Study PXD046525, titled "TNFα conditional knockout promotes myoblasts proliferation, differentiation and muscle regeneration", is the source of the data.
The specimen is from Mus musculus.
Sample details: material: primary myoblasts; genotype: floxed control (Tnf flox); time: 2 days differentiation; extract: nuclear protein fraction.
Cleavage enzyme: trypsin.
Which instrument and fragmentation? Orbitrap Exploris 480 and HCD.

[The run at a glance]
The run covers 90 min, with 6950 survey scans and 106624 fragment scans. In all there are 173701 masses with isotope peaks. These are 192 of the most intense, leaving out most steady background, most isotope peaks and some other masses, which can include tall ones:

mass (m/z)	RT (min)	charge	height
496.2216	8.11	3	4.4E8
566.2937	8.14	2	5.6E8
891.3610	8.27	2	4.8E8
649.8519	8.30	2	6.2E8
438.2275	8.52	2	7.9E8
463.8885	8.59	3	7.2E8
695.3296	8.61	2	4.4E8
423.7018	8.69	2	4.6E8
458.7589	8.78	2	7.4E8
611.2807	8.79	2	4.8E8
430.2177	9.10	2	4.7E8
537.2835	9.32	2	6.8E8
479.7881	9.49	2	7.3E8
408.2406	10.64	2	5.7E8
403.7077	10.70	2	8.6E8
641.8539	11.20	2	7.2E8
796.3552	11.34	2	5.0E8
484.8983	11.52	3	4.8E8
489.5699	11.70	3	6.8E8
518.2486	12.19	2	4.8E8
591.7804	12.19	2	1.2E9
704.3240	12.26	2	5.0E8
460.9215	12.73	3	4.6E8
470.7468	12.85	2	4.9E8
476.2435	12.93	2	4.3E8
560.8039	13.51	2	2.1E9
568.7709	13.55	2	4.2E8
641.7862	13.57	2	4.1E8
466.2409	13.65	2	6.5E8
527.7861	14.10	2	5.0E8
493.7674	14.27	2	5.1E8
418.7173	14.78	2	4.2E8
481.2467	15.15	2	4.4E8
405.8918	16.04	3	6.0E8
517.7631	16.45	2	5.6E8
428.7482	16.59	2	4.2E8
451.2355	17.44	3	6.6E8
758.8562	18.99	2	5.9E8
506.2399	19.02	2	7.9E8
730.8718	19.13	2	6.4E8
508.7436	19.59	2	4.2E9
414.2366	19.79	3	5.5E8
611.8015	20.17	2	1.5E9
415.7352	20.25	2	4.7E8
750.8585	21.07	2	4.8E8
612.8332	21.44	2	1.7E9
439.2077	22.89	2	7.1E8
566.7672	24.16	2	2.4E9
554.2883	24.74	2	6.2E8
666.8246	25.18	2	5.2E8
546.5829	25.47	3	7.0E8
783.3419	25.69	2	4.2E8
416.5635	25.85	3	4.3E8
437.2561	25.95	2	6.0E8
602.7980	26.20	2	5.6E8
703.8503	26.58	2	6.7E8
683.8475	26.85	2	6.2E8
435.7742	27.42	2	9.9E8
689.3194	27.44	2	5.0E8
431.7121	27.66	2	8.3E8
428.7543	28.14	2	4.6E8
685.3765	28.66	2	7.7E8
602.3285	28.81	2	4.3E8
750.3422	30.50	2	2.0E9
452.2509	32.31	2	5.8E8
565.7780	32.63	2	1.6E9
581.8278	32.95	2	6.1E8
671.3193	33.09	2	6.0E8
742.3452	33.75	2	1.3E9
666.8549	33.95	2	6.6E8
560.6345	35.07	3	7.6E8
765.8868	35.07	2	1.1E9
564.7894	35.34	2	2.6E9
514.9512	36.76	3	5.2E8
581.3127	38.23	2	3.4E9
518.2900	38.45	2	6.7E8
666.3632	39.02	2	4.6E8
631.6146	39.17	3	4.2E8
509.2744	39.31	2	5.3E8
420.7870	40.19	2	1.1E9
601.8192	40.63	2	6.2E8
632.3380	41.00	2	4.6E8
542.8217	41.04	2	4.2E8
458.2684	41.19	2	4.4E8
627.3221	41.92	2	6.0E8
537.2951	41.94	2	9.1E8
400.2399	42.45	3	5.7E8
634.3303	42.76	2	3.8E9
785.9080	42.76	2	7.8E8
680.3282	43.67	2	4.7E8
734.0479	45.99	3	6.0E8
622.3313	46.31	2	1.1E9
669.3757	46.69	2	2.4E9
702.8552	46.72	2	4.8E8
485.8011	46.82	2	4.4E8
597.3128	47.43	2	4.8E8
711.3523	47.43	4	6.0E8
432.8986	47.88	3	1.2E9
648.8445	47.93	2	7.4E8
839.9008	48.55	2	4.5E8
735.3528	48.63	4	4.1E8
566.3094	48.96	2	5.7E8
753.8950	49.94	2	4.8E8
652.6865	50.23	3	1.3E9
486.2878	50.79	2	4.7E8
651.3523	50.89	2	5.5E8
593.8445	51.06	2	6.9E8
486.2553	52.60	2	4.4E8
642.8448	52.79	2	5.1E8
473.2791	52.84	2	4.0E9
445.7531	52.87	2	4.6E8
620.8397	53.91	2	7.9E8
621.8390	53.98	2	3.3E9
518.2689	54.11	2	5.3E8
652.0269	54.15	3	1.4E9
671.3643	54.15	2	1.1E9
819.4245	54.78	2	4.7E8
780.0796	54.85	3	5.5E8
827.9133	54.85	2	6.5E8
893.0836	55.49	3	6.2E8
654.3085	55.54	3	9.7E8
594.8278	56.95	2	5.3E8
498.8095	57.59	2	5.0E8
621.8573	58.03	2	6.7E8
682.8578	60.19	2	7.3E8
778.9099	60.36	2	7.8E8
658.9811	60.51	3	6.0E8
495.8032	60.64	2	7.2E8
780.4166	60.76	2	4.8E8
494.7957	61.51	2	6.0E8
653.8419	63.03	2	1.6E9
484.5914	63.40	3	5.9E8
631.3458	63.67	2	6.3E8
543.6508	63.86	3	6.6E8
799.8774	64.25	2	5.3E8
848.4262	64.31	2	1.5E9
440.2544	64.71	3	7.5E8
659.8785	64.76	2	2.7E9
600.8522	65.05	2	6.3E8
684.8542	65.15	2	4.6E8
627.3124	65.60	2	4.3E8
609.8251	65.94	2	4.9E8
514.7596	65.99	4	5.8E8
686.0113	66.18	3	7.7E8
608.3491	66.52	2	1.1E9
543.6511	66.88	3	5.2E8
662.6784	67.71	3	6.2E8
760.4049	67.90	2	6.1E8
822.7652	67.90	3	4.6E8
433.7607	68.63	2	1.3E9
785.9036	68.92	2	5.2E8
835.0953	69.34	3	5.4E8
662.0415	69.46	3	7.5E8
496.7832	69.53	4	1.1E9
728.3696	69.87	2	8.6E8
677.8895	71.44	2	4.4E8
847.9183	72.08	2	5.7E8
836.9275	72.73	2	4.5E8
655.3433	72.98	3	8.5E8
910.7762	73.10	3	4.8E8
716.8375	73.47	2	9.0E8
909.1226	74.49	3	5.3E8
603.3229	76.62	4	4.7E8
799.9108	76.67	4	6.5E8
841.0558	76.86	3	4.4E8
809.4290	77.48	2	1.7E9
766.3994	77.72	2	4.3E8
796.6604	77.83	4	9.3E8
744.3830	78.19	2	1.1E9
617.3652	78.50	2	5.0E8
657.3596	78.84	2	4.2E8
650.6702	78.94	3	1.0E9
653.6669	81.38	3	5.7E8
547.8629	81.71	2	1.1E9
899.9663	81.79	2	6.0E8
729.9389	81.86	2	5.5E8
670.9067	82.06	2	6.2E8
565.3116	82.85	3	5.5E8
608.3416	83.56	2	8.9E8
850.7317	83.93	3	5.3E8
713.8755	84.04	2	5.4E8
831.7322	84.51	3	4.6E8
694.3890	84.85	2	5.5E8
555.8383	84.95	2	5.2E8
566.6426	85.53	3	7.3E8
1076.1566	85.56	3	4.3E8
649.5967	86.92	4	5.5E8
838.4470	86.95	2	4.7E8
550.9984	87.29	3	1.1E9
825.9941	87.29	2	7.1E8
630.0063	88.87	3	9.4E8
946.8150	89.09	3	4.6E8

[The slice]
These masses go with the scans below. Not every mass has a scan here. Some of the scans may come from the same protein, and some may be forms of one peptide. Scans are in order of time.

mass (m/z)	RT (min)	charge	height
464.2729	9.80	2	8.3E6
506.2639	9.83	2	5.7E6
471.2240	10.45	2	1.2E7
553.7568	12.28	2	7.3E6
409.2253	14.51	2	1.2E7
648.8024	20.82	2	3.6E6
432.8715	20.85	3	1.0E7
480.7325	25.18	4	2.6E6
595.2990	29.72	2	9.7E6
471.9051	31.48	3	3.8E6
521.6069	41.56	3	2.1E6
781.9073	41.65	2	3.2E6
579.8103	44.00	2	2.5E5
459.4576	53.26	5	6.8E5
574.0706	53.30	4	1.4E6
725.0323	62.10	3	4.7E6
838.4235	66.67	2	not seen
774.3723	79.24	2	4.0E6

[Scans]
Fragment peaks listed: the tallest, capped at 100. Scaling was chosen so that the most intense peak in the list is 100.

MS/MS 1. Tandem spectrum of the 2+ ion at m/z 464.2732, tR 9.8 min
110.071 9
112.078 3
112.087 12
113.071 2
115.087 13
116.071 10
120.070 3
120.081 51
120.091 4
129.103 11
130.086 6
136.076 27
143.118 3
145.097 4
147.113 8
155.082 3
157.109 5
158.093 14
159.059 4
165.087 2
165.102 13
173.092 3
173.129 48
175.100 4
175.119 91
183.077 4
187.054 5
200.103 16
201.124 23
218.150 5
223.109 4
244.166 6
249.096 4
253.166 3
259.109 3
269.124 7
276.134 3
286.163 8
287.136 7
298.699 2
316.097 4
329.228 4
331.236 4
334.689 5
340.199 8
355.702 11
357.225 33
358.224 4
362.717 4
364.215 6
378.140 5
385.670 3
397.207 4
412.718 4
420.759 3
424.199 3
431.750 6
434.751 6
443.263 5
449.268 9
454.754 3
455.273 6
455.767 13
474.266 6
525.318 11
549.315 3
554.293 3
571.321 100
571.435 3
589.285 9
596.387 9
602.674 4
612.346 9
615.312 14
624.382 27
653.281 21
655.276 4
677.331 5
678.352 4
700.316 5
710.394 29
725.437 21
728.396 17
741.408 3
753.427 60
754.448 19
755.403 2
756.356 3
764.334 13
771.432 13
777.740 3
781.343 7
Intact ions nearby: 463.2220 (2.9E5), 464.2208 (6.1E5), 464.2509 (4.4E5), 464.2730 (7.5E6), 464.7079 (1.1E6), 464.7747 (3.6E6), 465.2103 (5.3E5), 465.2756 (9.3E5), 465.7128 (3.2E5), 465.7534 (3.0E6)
Proposed peptide: SLRPAVER - almost certain
Peak annotations: 175.12 (y1), 474.27 (y4), 571.32 (y5), 286.16 (y5^2), 364.22 (y6^2), 420.76 (y7^2), 201.12 (b2), 357.23 (b3), 525.32 (b5), 624.38 (b6), 753.43 (b7), 157.11 (y1-H2O), 158.09 (y1-NH3), 287.14 (y2-NH3), 554.29 (y5-NH3), 710.39 (y6-NH3), 355.70 (y6-NH3^2), 340.20 (b3-NH3), 173.13 (a2), 329.23 (a3), 596.39 (a6), 725.44 (a7), 455.27 (parent-H2O^2), 397.21 (internal PAVE), 112.09 (imm(R-NH3))

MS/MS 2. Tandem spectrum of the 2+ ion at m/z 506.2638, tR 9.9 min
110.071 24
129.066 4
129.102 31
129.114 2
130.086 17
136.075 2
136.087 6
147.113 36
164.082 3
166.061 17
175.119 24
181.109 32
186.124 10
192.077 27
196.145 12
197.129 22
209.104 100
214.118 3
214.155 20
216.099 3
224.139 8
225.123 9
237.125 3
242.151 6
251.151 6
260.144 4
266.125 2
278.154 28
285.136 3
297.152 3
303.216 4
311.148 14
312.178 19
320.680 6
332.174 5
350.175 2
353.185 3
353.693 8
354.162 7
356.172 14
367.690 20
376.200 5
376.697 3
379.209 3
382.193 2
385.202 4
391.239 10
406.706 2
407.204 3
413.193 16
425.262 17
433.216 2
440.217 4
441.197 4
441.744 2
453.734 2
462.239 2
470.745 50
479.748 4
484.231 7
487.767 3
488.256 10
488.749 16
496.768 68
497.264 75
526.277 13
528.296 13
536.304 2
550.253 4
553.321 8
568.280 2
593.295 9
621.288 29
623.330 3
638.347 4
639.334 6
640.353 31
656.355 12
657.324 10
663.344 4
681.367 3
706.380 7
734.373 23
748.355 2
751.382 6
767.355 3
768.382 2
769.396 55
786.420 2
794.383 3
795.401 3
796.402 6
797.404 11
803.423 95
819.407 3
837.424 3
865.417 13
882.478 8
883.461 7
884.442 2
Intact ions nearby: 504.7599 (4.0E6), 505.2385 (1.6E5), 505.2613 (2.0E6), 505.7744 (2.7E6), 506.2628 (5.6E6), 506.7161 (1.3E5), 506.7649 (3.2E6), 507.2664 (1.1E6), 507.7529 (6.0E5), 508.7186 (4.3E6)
Proposed peptide: AHFQHLMK - almost certain
Peak annotations: 147.11 (y1), 278.15 (y2), 391.24 (y3), 528.30 (y4), 656.36 (y5), 803.42 (y6), 470.75 (y7^2), 209.10 (b2), 356.17 (b3), 484.23 (b4), 621.29 (b5), 311.15 (b5^2), 734.37 (b6), 367.69 (b6^2), 865.42 (b7), 129.10 (y1-H2O), 130.09 (y1-NH3), 260.14 (y2-H2O), 639.33 (y5-NH3), 181.11 (a2), 593.30 (a5), 706.38 (a6), 837.42 (a7), 251.15 (internal HL), 266.13 (internal QH), 285.14 (internal HF), 379.21 (internal QHL), 382.19 (internal HLM), 413.19 (internal HFQ), 526.28 (internal FQHL), 550.25 (internal HFQH), 110.07 (imm(H))
Probable second peptide in the scan: QLESQLHR, 2+, precursor 505.77. Ions: 175.12 (y1), 242.15 (b2), 312.18 (y2), 425.26 (y3), 553.32 (y4), 640.35 (y5), 769.40 (y6), 882.48 (y7)

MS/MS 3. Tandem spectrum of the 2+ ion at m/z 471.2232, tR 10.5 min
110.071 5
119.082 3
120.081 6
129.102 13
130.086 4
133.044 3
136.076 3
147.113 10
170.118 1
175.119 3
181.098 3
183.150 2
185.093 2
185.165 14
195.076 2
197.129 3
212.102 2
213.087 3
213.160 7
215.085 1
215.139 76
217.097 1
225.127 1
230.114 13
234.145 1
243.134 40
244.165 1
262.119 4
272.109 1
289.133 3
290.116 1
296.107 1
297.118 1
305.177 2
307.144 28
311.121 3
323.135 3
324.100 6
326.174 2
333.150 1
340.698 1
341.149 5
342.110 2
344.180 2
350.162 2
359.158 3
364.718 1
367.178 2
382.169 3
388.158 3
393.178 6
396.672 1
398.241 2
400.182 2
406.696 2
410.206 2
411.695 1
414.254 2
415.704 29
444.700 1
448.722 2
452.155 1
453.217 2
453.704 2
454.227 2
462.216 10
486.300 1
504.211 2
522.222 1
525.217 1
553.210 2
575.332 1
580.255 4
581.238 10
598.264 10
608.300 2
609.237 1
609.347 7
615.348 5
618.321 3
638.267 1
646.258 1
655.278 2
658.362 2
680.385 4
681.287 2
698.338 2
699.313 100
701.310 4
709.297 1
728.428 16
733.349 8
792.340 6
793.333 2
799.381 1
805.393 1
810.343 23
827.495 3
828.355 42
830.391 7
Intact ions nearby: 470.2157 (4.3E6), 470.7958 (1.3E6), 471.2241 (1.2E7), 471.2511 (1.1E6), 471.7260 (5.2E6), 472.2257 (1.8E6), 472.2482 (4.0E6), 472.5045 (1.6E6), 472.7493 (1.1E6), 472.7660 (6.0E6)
Proposed peptide: LETQYC(cam)K - almost certain
Peak annotations: 147.11 (y1), 307.14 (y2), 598.26 (y4), 699.31 (y5), 350.16 (y5^2), 828.36 (y6), 243.13 (b2), 344.18 (b3), 129.10 (y1-H2O), 130.09 (y1-NH3), 289.13 (y2-H2O), 290.12 (y2-NH3), 580.26 (y4-H2O), 581.24 (y4-NH3), 810.34 (y6-H2O), 326.17 (b3-H2O), 454.23 (b4-H2O), 215.14 (a2), 462.22 (parent-H2O^2), 212.10 (internal TQ-H2O), 230.11 (internal TQ), 296.11 (internal YC(cam)-CO), 324.10 (internal YC(cam)), 359.16 (internal ETQ), 393.18 (internal TQY), 522.22 (internal ETQY), 553.21 (internal TQYC(cam)), 133.04 (imm(C(cam))), 136.08 (imm(Y))
Probable second peptide in the scan: IVIENKPK, 2+, precursor 470.80. Ions: 213.16 (b2), 244.17 (y2), 486.30 (y4), 615.35 (y5), 728.43 (y6), 827.50 (y7)

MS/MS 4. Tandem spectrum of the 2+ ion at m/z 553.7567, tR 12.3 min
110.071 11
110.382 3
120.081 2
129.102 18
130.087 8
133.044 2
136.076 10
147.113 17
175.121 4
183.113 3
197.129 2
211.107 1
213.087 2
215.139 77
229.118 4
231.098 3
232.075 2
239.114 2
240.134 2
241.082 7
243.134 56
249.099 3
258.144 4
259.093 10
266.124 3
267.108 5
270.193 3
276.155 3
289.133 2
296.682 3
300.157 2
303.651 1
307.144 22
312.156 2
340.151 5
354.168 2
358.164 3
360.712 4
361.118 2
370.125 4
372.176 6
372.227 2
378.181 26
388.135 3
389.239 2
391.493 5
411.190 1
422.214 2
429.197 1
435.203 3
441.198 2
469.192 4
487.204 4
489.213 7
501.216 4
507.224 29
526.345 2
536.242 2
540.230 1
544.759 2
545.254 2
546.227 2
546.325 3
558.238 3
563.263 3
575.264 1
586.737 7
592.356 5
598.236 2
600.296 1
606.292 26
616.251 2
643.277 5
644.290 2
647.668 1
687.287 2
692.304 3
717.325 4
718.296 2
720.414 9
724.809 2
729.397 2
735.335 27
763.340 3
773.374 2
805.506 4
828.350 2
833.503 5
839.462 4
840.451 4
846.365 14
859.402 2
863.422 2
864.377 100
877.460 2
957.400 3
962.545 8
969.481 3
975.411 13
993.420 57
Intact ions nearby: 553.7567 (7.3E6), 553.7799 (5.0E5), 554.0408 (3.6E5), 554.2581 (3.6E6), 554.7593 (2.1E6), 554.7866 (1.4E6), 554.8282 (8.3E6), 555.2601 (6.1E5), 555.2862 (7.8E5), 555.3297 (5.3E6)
Proposed peptide: IEEEVEAC(cam)K - almost certain
Peak annotations: 147.11 (y1), 307.14 (y2), 378.18 (y3), 507.22 (y4), 606.29 (y5), 303.65 (y5^2), 735.34 (y6), 864.38 (y7), 993.42 (y8), 243.13 (b2), 372.18 (b3), 501.22 (b4), 129.10 (y1-H2O), 130.09 (y1-NH3), 289.13 (y2-H2O), 489.21 (y4-H2O), 717.33 (y6-H2O), 846.37 (y7-H2O), 975.41 (y8-H2O), 354.17 (b3-H2O), 215.14 (a2), 211.11 (internal EV-H2O), 229.12 (internal EV), 231.10 (internal EE-CO), 232.08 (internal AC(cam)), 241.08 (internal EE-H2O), 259.09 (internal EE), 300.16 (internal VEA), 340.15 (internal EEV-H2O), 358.16 (internal EEV), 361.12 (internal EAC(cam)), 370.13 (internal EEE-H2O), 388.14 (internal EEE), 429.20 (internal EVEA), 487.20 (internal EEEV), 133.04 (imm(C(cam)))

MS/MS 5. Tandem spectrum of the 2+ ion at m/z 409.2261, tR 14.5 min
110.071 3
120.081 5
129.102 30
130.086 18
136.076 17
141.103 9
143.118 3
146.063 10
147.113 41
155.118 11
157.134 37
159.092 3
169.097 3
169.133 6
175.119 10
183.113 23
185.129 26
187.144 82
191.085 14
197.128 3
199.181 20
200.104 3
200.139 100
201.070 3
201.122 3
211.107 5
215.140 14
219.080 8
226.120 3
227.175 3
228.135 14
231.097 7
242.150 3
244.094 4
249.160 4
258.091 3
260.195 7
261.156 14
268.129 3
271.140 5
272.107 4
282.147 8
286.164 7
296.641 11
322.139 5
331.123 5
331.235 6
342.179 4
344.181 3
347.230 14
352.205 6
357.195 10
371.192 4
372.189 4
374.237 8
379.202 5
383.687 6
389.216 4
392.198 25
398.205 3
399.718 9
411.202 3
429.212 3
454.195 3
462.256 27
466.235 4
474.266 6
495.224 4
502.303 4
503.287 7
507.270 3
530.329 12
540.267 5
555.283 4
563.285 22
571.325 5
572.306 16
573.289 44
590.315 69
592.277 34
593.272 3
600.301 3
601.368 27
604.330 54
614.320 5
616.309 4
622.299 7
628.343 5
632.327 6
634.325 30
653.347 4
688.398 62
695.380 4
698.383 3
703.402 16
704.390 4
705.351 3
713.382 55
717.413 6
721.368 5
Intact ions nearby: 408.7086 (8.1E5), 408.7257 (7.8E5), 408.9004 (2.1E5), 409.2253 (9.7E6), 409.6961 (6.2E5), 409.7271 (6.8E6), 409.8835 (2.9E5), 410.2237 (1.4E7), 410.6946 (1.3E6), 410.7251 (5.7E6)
Proposed peptide: NLQDSIK - almost certain
Peak annotations: 147.11 (y1), 260.20 (y2), 347.23 (y3), 462.26 (y4), 590.32 (y5), 703.40 (y6), 352.21 (y6^2), 228.14 (b2), 129.10 (y1-H2O), 130.09 (y1-NH3), 572.31 (y5-H2O), 573.29 (y5-NH3), 211.11 (b2-NH3), 454.20 (b4-NH3), 200.14 (a2), 331.12 (internal QDS)

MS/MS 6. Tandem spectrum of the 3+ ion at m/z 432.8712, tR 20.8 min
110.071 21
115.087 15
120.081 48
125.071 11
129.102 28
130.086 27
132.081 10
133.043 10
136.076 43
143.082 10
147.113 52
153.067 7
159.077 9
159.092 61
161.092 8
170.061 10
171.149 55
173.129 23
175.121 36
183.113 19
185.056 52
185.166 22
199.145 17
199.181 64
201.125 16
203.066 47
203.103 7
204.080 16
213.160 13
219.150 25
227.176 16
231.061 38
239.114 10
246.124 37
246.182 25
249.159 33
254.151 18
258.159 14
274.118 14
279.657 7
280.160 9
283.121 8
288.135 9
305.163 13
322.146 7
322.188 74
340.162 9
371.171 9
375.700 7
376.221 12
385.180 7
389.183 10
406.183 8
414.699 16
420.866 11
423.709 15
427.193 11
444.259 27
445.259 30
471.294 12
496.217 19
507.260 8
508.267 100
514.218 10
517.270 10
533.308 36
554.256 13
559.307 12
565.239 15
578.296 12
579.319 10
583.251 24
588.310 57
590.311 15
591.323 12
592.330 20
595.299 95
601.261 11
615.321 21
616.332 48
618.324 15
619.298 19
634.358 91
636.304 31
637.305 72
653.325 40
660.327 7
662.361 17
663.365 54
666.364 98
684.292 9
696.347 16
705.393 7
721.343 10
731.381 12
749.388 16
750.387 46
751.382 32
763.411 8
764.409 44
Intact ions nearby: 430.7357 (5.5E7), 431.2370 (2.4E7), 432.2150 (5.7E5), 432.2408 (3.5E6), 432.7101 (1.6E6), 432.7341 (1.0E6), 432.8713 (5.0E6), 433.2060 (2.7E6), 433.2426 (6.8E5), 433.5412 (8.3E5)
Proposed peptide: TTHSSSTSWFR - almost certain
Peak annotations: 175.12 (y1), 322.19 (y2), 508.27 (y3), 595.30 (y4), 696.35 (y5), 203.10 (b2), 340.16 (b3), 427.19 (b4), 601.26 (b6), 305.16 (y2-NH3), 246.12 (y3-NH3^2), 496.22 (b5-H2O), 583.25 (b6-H2O), 684.29 (b7-H2O), 110.07 (imm(H)), 120.08 (imm(F)), 159.09 (imm(W))

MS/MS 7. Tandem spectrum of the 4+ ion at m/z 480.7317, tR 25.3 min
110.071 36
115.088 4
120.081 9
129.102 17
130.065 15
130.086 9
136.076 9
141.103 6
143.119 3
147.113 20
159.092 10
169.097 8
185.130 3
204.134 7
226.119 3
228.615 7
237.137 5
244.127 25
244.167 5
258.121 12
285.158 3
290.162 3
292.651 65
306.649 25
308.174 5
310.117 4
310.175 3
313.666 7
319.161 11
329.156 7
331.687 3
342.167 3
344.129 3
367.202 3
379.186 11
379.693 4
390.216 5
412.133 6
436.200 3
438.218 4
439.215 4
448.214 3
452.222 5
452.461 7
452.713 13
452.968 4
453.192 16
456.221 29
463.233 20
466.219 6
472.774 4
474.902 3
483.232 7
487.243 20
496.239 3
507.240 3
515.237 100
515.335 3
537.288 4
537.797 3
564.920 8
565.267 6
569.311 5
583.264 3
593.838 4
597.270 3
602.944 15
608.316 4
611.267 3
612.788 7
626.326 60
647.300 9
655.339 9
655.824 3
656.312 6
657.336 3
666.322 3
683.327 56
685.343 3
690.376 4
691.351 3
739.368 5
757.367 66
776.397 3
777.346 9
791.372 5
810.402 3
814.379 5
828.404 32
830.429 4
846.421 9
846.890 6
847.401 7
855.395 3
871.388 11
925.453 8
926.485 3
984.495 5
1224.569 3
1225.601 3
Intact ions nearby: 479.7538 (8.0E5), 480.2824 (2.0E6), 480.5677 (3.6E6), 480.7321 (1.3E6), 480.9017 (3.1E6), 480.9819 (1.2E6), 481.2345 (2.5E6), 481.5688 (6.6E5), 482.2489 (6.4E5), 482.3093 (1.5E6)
Proposed peptide: LPQGYHPNHVEEEWGK - highly likely
Peak annotations: 147.11 (y1), 204.13 (y2), 390.22 (y3), 777.35 (y6), 507.24 (y8^2), 1224.57 (y10), 612.79 (y10^2), 791.37 (y13^2), 855.40 (y14^2), 602.94 (y15^3), 452.46 (y15^4), 129.10 (y1-H2O), 130.09 (y1-NH3), 846.89 (y14-NH3^2), 110.07 (imm(H)), 136.08 (imm(Y)), 159.09 (imm(W)), 452.71 (y15^4 iso1)
Probable second peptide in the scan: RDGWPAMGIHGDK, 3+, precursor 480.57. Ions: 319.16 (y3), 329.16 (b3), 456.22 (y4), 515.24 (b4), 569.31 (y5), 626.33 (y6), 683.33 (b6), 757.37 (y7), 828.40 (y8), 871.39 (b8), 925.45 (y9)

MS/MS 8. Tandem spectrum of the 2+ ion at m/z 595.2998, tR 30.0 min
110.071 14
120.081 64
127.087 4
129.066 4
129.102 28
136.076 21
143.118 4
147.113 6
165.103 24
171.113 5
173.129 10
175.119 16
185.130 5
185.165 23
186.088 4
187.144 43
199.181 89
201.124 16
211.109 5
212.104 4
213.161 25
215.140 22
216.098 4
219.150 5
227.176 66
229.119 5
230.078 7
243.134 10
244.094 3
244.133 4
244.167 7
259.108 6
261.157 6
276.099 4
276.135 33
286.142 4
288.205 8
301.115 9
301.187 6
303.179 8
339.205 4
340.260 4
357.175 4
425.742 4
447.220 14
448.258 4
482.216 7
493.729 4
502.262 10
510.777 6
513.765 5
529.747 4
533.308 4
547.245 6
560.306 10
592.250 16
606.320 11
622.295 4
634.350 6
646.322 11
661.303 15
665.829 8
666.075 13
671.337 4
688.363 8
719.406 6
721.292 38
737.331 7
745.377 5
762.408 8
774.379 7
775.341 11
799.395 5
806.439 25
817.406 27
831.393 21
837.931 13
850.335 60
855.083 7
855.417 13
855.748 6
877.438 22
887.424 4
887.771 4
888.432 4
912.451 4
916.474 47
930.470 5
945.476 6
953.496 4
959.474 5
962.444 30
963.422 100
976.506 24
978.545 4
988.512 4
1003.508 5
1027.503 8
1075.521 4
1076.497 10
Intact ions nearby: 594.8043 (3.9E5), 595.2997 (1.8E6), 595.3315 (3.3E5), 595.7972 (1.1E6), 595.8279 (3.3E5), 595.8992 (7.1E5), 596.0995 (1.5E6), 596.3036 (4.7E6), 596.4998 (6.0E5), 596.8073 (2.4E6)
Proposed peptide: LLLEEC(cam)EQR - almost certain
Peak annotations: 175.12 (y1), 303.18 (y2), 592.25 (y4), 721.29 (y5), 850.34 (y6), 963.42 (y7), 482.22 (y7^2), 1076.50 (y8), 227.18 (b2), 340.26 (b3), 887.42 (b7), 529.75 (y8-H2O^2), 199.18 (a2), 888.43 (b7 iso1)
Probable second peptide in the scan: EVGVSISGSTVR, 2+, precursor 595.82. Ions: 229.12 (b2), 286.14 (b3), 606.32 (y6), 719.41 (y7), 806.44 (y8)

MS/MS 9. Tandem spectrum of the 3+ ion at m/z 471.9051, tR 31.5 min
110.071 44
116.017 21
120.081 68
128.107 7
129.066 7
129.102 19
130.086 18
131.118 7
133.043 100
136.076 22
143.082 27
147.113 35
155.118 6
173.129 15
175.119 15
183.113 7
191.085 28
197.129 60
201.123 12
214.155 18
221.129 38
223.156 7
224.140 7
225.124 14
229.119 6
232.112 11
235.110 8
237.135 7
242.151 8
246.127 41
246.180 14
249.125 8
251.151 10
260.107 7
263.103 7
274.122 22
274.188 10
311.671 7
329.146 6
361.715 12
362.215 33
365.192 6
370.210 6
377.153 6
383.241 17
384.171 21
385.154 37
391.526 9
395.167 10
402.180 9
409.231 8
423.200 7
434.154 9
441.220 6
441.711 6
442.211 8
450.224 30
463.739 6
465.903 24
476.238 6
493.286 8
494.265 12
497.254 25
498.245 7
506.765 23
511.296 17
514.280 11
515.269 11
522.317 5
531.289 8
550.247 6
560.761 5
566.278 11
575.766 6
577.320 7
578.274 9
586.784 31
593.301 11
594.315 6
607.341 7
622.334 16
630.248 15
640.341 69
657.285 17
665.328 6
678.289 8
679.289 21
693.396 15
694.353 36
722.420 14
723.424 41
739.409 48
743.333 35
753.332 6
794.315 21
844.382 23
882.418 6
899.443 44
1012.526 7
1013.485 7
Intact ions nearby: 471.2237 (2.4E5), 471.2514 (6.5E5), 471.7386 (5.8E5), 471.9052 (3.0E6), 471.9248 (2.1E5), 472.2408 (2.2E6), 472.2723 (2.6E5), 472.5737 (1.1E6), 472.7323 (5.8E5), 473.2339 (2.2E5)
Proposed peptide: QLC(cam)LC(cam)VEQHVK - almost certain
Peak annotations: 147.11 (y1), 246.18 (y2), 383.24 (y3), 511.30 (y4), 640.34 (y5), 739.41 (y6), 370.21 (y6^2), 899.44 (y7), 450.22 (y7^2), 1012.53 (y8), 506.77 (y8^2), 586.78 (y9^2), 391.53 (y9^3), 242.15 (b2), 402.18 (b3), 515.27 (b4), 129.10 (y1-H2O), 130.09 (y1-NH3), 493.29 (y4-H2O), 622.33 (y5-H2O), 311.67 (y5-H2O^2), 882.42 (y7-NH3), 441.22 (y7-H2O^2), 441.71 (y7-NH3^2), 578.27 (y9-NH3^2), 224.14 (b2-H2O), 225.12 (b2-NH3), 384.17 (b3-H2O), 385.15 (b3-NH3), 497.25 (b4-H2O), 498.25 (b4-NH3), 657.29 (b5-H2O), 575.77 (b9-H2O^2), 214.16 (a2), 465.90 (parent-H2O^3), 365.19 (internal QHV), 395.17 (internal EQH), 434.15 (internal C(cam)LC(cam)), 110.07 (imm(H)), 133.04 (imm(C(cam)))

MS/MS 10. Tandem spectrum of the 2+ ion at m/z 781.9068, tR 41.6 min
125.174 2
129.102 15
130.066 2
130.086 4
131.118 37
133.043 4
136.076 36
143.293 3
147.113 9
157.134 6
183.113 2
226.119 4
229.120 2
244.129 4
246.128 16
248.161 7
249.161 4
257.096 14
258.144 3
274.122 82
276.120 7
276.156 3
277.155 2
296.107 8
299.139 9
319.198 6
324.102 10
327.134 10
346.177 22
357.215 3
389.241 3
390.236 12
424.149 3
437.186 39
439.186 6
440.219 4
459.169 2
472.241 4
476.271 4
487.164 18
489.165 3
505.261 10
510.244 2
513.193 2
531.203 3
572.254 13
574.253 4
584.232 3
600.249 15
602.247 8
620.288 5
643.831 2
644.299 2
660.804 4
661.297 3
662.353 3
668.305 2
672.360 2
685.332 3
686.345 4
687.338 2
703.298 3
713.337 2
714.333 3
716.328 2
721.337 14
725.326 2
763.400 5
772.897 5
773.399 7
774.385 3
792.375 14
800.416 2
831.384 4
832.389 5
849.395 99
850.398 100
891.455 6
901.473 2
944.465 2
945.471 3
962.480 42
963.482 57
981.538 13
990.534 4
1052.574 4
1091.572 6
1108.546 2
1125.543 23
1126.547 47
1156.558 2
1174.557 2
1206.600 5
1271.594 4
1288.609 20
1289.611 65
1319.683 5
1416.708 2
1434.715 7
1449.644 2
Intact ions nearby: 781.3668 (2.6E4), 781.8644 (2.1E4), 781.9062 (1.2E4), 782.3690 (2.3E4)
Proposed peptide: KDLDTVQTWSLEK - highly likely
Peak annotations: 147.11 (y1), 276.16 (y2), 389.24 (y3), 476.27 (y4), 662.35 (y5), 763.40 (y6), 891.46 (y7), 990.53 (y8), 1091.57 (y9), 1206.60 (y10), 1319.68 (y11), 1434.72 (y12), 244.13 (b2), 357.22 (b3), 472.24 (b4), 672.36 (b6), 800.42 (b7), 901.47 (b8), 1416.71 (b12), 129.10 (y1-H2O), 130.09 (y1-NH3), 258.14 (y2-H2O), 226.12 (b2-H2O), 1156.56 (b10-H2O), 772.90 (parent-H2O^2), 773.40 (parent-NH3^2)
Probable second peptide in the scan: LC(cam)YYIGATDDAATK, 2+, precursor 781.36. Ions: 248.16 (y2), 274.12 (b2), 319.20 (y3), 390.24 (y4), 437.19 (b3), 505.26 (y5), 600.25 (b4), 620.29 (y6), 713.34 (b5), 721.34 (y7), 792.38 (y8), 849.40 (y9), 962.48 (y10), 1125.54 (y11), 1288.61 (y12)

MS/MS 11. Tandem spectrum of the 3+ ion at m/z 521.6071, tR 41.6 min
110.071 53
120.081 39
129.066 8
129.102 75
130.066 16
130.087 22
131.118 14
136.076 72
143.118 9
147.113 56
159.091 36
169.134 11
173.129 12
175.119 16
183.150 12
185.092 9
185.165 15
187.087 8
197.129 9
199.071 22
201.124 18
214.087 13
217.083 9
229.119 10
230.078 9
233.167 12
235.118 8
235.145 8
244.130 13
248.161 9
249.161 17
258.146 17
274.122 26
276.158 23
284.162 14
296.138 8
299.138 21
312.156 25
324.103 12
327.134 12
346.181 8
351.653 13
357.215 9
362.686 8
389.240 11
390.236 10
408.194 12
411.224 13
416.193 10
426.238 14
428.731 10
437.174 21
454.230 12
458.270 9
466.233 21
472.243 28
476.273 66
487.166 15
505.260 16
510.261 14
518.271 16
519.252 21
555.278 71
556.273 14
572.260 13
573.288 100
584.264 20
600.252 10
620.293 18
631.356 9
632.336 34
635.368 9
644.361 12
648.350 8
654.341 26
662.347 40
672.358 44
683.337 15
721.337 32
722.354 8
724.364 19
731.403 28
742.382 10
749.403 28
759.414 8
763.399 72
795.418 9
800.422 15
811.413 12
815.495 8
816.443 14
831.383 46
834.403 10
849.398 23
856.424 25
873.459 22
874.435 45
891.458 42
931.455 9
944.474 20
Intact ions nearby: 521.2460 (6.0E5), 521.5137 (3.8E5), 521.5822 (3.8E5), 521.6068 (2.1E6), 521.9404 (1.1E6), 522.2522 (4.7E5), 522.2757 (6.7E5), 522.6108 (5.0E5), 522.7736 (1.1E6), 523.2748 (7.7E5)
Same neutral mass as scan 10, in a different charge state and at about the same time. Shared peaks include scan 10's b7, y1, y2, y3, y4, y5, y6 and y7.
Proposed peptide: KDLDTVQTWSLEK - almost certain
Peak annotations: 147.11 (y1), 276.16 (y2), 389.24 (y3), 476.27 (y4), 662.35 (y5), 763.40 (y6), 891.46 (y7), 244.13 (b2), 357.22 (b3), 472.24 (b4), 573.29 (b5), 672.36 (b6), 800.42 (b7), 129.10 (y1-H2O), 130.09 (y1-NH3), 258.15 (y2-H2O), 874.44 (y7-NH3), 454.23 (b4-H2O), 555.28 (b5-H2O), 654.34 (b6-H2O), 644.36 (a6), 416.19 (internal QTW), 159.09 (imm(W))
Probable second peptide in the scan: LC(cam)YYIGATDDAATK, 3+, precursor 521.25. Ions: 248.16 (y2), 274.12 (b2), 390.24 (y4), 505.26 (y5), 600.25 (b4), 620.29 (y6), 721.34 (y7), 849.40 (y9)

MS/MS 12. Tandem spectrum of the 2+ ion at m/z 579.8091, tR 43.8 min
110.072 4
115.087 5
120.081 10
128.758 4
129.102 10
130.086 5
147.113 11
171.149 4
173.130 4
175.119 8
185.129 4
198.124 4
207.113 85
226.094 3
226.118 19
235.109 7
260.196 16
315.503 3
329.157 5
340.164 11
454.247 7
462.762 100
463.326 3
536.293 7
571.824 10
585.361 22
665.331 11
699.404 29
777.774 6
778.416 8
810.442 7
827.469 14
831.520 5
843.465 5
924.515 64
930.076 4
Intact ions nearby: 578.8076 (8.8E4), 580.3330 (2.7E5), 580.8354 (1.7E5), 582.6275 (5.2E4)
Proposed peptide: SFPQNPVELK - highly likely
Peak annotations: 147.11 (y1), 260.20 (y2), 585.36 (y5), 699.40 (y6), 827.47 (y7), 924.52 (y8), 462.76 (y8^2), 536.29 (y9^2), 235.11 (b2), 129.10 (y1-H2O), 130.09 (y1-NH3), 810.44 (y7-NH3), 454.25 (y8-NH3^2), 207.11 (a2), 198.12 (internal PQ-CO), 226.12 (internal PQ), 340.16 (internal PQN), 120.08 (imm(F))

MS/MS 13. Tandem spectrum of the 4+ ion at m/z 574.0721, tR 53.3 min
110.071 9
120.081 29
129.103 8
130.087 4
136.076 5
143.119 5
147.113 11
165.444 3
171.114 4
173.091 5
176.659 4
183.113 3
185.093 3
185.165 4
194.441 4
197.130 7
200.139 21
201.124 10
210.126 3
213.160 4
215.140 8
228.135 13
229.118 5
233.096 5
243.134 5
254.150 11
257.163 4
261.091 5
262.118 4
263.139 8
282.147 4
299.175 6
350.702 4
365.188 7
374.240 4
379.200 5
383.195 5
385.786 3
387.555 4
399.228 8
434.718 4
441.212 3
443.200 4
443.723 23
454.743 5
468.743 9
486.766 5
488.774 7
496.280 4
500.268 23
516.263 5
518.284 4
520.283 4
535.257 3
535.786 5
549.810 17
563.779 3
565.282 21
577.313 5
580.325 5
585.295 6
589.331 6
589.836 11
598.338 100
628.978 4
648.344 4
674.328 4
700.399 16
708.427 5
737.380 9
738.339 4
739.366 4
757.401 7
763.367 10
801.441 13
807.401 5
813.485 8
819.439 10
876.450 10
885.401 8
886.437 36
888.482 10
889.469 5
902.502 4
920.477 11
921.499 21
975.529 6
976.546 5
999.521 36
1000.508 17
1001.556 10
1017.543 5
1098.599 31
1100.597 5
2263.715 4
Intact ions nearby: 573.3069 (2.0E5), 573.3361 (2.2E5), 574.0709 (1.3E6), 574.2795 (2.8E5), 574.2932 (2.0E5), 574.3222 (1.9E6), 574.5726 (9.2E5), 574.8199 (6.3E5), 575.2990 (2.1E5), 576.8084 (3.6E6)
Proposed peptide: KGHFSSLELVPPSTLTTTHLK - almost certain
Peak annotations: 147.11 (y1), 700.40 (y6), 350.70 (y6^2), 813.49 (y7), 1001.56 (y9), 757.40 (b7), 379.20 (b7^2), 886.44 (b8), 443.72 (b8^2), 999.52 (b9), 500.27 (b9^2), 1098.60 (b10), 549.81 (b10^2), 598.34 (b11^2), 399.23 (b11^3), 1017.54 (b19^2), 129.10 (y1-H2O), 130.09 (y1-NH3), 589.84 (y11-NH3^2), 434.72 (b8-H2O^2), 589.33 (b11-H2O^2), 889.47 (b17-H2O^2), 183.11 (internal SL-H2O), 185.09 (internal PS), 185.17 (internal LV-CO), 197.13 (internal VP), 201.12 (internal SL), 213.16 (internal LV), 215.14 (internal TL), 243.13 (internal LE), 282.15 (internal PPS), 383.20 (internal PPST), 441.21 (internal TTTH), 496.28 (internal PPSTL), 110.07 (imm(H)), 120.08 (imm(F))

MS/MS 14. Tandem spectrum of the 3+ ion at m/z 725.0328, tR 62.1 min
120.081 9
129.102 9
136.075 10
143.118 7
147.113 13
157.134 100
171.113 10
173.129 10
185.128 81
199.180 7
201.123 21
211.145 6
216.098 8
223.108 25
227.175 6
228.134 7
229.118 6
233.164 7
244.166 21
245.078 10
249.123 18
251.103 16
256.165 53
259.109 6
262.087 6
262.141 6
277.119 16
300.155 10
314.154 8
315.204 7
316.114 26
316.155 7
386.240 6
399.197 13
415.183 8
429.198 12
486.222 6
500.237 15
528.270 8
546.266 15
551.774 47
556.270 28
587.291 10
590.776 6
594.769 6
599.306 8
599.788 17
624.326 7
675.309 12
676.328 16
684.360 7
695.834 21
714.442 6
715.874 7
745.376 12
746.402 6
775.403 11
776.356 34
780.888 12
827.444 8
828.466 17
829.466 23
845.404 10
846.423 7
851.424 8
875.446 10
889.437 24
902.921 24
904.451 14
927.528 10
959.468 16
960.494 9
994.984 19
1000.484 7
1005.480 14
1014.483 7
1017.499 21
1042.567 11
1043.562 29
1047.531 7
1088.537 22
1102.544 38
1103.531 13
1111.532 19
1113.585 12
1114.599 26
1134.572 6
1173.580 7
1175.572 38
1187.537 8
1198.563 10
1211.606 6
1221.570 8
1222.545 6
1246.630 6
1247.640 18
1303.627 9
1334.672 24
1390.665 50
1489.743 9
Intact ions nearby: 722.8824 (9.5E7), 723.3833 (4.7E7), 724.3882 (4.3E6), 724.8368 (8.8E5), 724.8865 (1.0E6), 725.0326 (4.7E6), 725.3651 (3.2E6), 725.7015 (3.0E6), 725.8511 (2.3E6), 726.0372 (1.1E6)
Proposed peptide: ALALDEAVSQSAQITEFHDK - almost certain
Peak annotations: 147.11 (y1), 262.14 (y2), 399.20 (y3), 546.27 (y4), 675.31 (y5), 776.36 (y6), 889.44 (y7), 1017.50 (y8), 1088.54 (y9), 1175.57 (y10), 1303.63 (y11), 1390.67 (y12), 695.83 (y12^2), 1489.74 (y13), 745.38 (y13^2), 780.89 (y14^2), 845.40 (y15^2), 902.92 (y16^2), 959.47 (y17^2), 994.98 (y18^2), 185.13 (b2), 256.17 (b3), 684.36 (b7), 129.10 (y1-H2O), 1000.48 (y8-NH3), 1005.48 (b19-NH3^2), 157.13 (a2), 143.12 (internal AV-CO), 171.11 (internal AV), 201.12 (internal LD-CO), 216.10 (internal SQ), 229.12 (internal LD), 245.08 (internal DE), 249.12 (internal EF-CO), 259.11 (internal EF-H2O), 277.12 (internal EF), 300.16 (internal ALD), 316.11 (internal DEA), 415.18 (internal DEAV), 429.20 (internal ALDE), 120.08 (imm(F))

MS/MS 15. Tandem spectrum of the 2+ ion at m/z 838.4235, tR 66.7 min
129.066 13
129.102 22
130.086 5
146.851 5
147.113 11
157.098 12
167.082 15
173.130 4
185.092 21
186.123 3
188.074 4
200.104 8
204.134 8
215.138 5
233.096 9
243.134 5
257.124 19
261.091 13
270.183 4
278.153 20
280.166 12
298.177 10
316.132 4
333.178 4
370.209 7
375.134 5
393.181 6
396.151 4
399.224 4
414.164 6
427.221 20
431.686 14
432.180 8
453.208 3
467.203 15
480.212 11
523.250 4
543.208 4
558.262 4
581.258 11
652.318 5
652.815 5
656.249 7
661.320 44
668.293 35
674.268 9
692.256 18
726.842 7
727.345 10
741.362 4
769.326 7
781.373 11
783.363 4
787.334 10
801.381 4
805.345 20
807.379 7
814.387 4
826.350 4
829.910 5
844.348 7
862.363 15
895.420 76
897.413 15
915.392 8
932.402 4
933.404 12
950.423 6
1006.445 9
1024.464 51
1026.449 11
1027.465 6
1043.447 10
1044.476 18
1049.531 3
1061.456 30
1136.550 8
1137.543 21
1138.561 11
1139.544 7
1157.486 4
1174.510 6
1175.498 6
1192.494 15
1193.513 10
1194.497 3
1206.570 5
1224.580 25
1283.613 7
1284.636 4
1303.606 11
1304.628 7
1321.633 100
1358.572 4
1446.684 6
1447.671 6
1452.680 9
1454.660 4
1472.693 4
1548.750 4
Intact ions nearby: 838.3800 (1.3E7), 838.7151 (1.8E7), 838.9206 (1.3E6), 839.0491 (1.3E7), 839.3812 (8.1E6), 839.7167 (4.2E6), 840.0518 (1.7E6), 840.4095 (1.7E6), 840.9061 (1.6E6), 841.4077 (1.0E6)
Proposed peptide: KTYFSELTMELEGK - highly likely
Peak annotations: 147.11 (y1), 204.13 (y2), 333.18 (y3), 807.38 (y7), 1049.53 (y9), 1136.55 (y10), 1283.61 (y11), 1446.68 (y12), 1472.69 (b12), 129.10 (y1-H2O), 130.09 (y1-NH3), 186.12 (y2-H2O), 523.25 (b4-NH3), 829.91 (parent-NH3^2)
Probable second peptide in the scan: MEGGSTEIGAQMPSLEGGLSTSDMK, 3+, precursor 838.38. Ions: 261.09 (b2), 278.15 (y2), 375.13 (b4), 393.18 (y3), 480.21 (y4), 581.26 (y5), 668.29 (y6), 692.26 (b7), 781.37 (y7), 862.36 (b9), 895.42 (y9), 1024.46 (y10), 1061.46 (b11), 1137.54 (y11), 1192.49 (b12), 1224.58 (y12), 1321.63 (y13)

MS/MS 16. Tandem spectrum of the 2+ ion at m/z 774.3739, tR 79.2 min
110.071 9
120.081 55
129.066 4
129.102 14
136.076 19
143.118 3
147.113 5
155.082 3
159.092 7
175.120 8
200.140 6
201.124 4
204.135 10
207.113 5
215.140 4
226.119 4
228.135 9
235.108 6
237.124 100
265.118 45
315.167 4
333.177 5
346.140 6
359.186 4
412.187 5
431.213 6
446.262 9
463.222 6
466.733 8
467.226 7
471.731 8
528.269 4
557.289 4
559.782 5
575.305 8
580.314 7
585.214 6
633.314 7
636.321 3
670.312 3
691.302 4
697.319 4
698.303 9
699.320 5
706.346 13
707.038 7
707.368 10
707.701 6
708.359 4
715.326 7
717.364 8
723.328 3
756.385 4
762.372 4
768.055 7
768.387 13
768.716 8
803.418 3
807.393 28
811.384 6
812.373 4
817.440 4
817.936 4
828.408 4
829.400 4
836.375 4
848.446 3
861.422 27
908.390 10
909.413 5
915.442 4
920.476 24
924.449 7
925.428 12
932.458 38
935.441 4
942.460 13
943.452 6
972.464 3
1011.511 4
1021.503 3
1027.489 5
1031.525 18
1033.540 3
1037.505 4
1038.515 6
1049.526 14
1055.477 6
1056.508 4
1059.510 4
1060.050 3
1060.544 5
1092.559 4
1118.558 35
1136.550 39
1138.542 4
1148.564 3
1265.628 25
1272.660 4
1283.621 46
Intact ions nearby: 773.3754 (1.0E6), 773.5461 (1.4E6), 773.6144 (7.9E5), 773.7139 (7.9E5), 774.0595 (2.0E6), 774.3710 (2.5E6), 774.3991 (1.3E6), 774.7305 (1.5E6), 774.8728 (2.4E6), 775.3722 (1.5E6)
Relative to scan 15, this peptide measures about 128.10 Da lighter. The peaks in common include that scan's y1, y2, y3, y7, y9, y10 and y11.
Proposed peptide: TYFSELTMELEGK - almost certain
Peak annotations: 147.11 (y1), 204.14 (y2), 333.18 (y3), 446.26 (y4), 575.31 (y5), 706.35 (y6), 807.39 (y7), 920.48 (y8), 1049.53 (y9), 1136.55 (y10), 1283.62 (y11), 265.12 (b2), 412.19 (b3), 129.10 (y1-H2O), 315.17 (y3-H2O), 557.29 (y5-H2O), 633.31 (y11-H2O^2), 715.33 (y12-NH3^2), 237.12 (a2), 207.11 (internal FS-CO), 215.14 (internal LT), 235.11 (internal FS), 431.21 (internal SELT), 120.08 (imm(F)), 136.08 (imm(Y))

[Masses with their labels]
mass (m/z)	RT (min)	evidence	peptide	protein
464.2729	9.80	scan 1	SLRPAVER	Macf1
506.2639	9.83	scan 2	AHFQHLMK	Macf1
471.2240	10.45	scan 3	LETQYC(cam)K	Macf1
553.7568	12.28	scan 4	IEEEVEAC(cam)K	Macf1
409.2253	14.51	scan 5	NLQDSIK	Macf1
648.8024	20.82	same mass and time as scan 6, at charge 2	TTHSSSTSWFR	Macf1
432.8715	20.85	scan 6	TTHSSSTSWFR	Macf1
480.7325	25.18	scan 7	LPQGYHPNHVEEEWGK	Macf1
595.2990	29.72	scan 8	LLLEEC(cam)EQR	Macf1
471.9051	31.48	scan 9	QLC(cam)LC(cam)VEQHVK	Macf1
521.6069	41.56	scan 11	KDLDTVQTWSLEK	Macf1
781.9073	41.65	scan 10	KDLDTVQTWSLEK	Macf1
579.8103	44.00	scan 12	SFPQNPVELK	Macf1
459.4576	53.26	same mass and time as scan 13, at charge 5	KGHFSSLELVPPSTLTTTHLK	Macf1
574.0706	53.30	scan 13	KGHFSSLELVPPSTLTTTHLK	Macf1
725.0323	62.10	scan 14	ALALDEAVSQSAQITEFHDK	a variant or close relative of Macf1
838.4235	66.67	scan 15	KTYFSELTMELEGK	Macf1
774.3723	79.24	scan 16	TYFSELTMELEGK	Macf1

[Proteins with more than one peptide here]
- Scans 1, 2, 3, 4, 5, 6, 7, 8, 9, 10, 11, 12, 13, 14, 15 and 16: 15 peptides of Microtubule-actin cross-linking factor 1, isoforms 1/2/3/4 (Macf1, Q9QXZ0) or of its close relatives.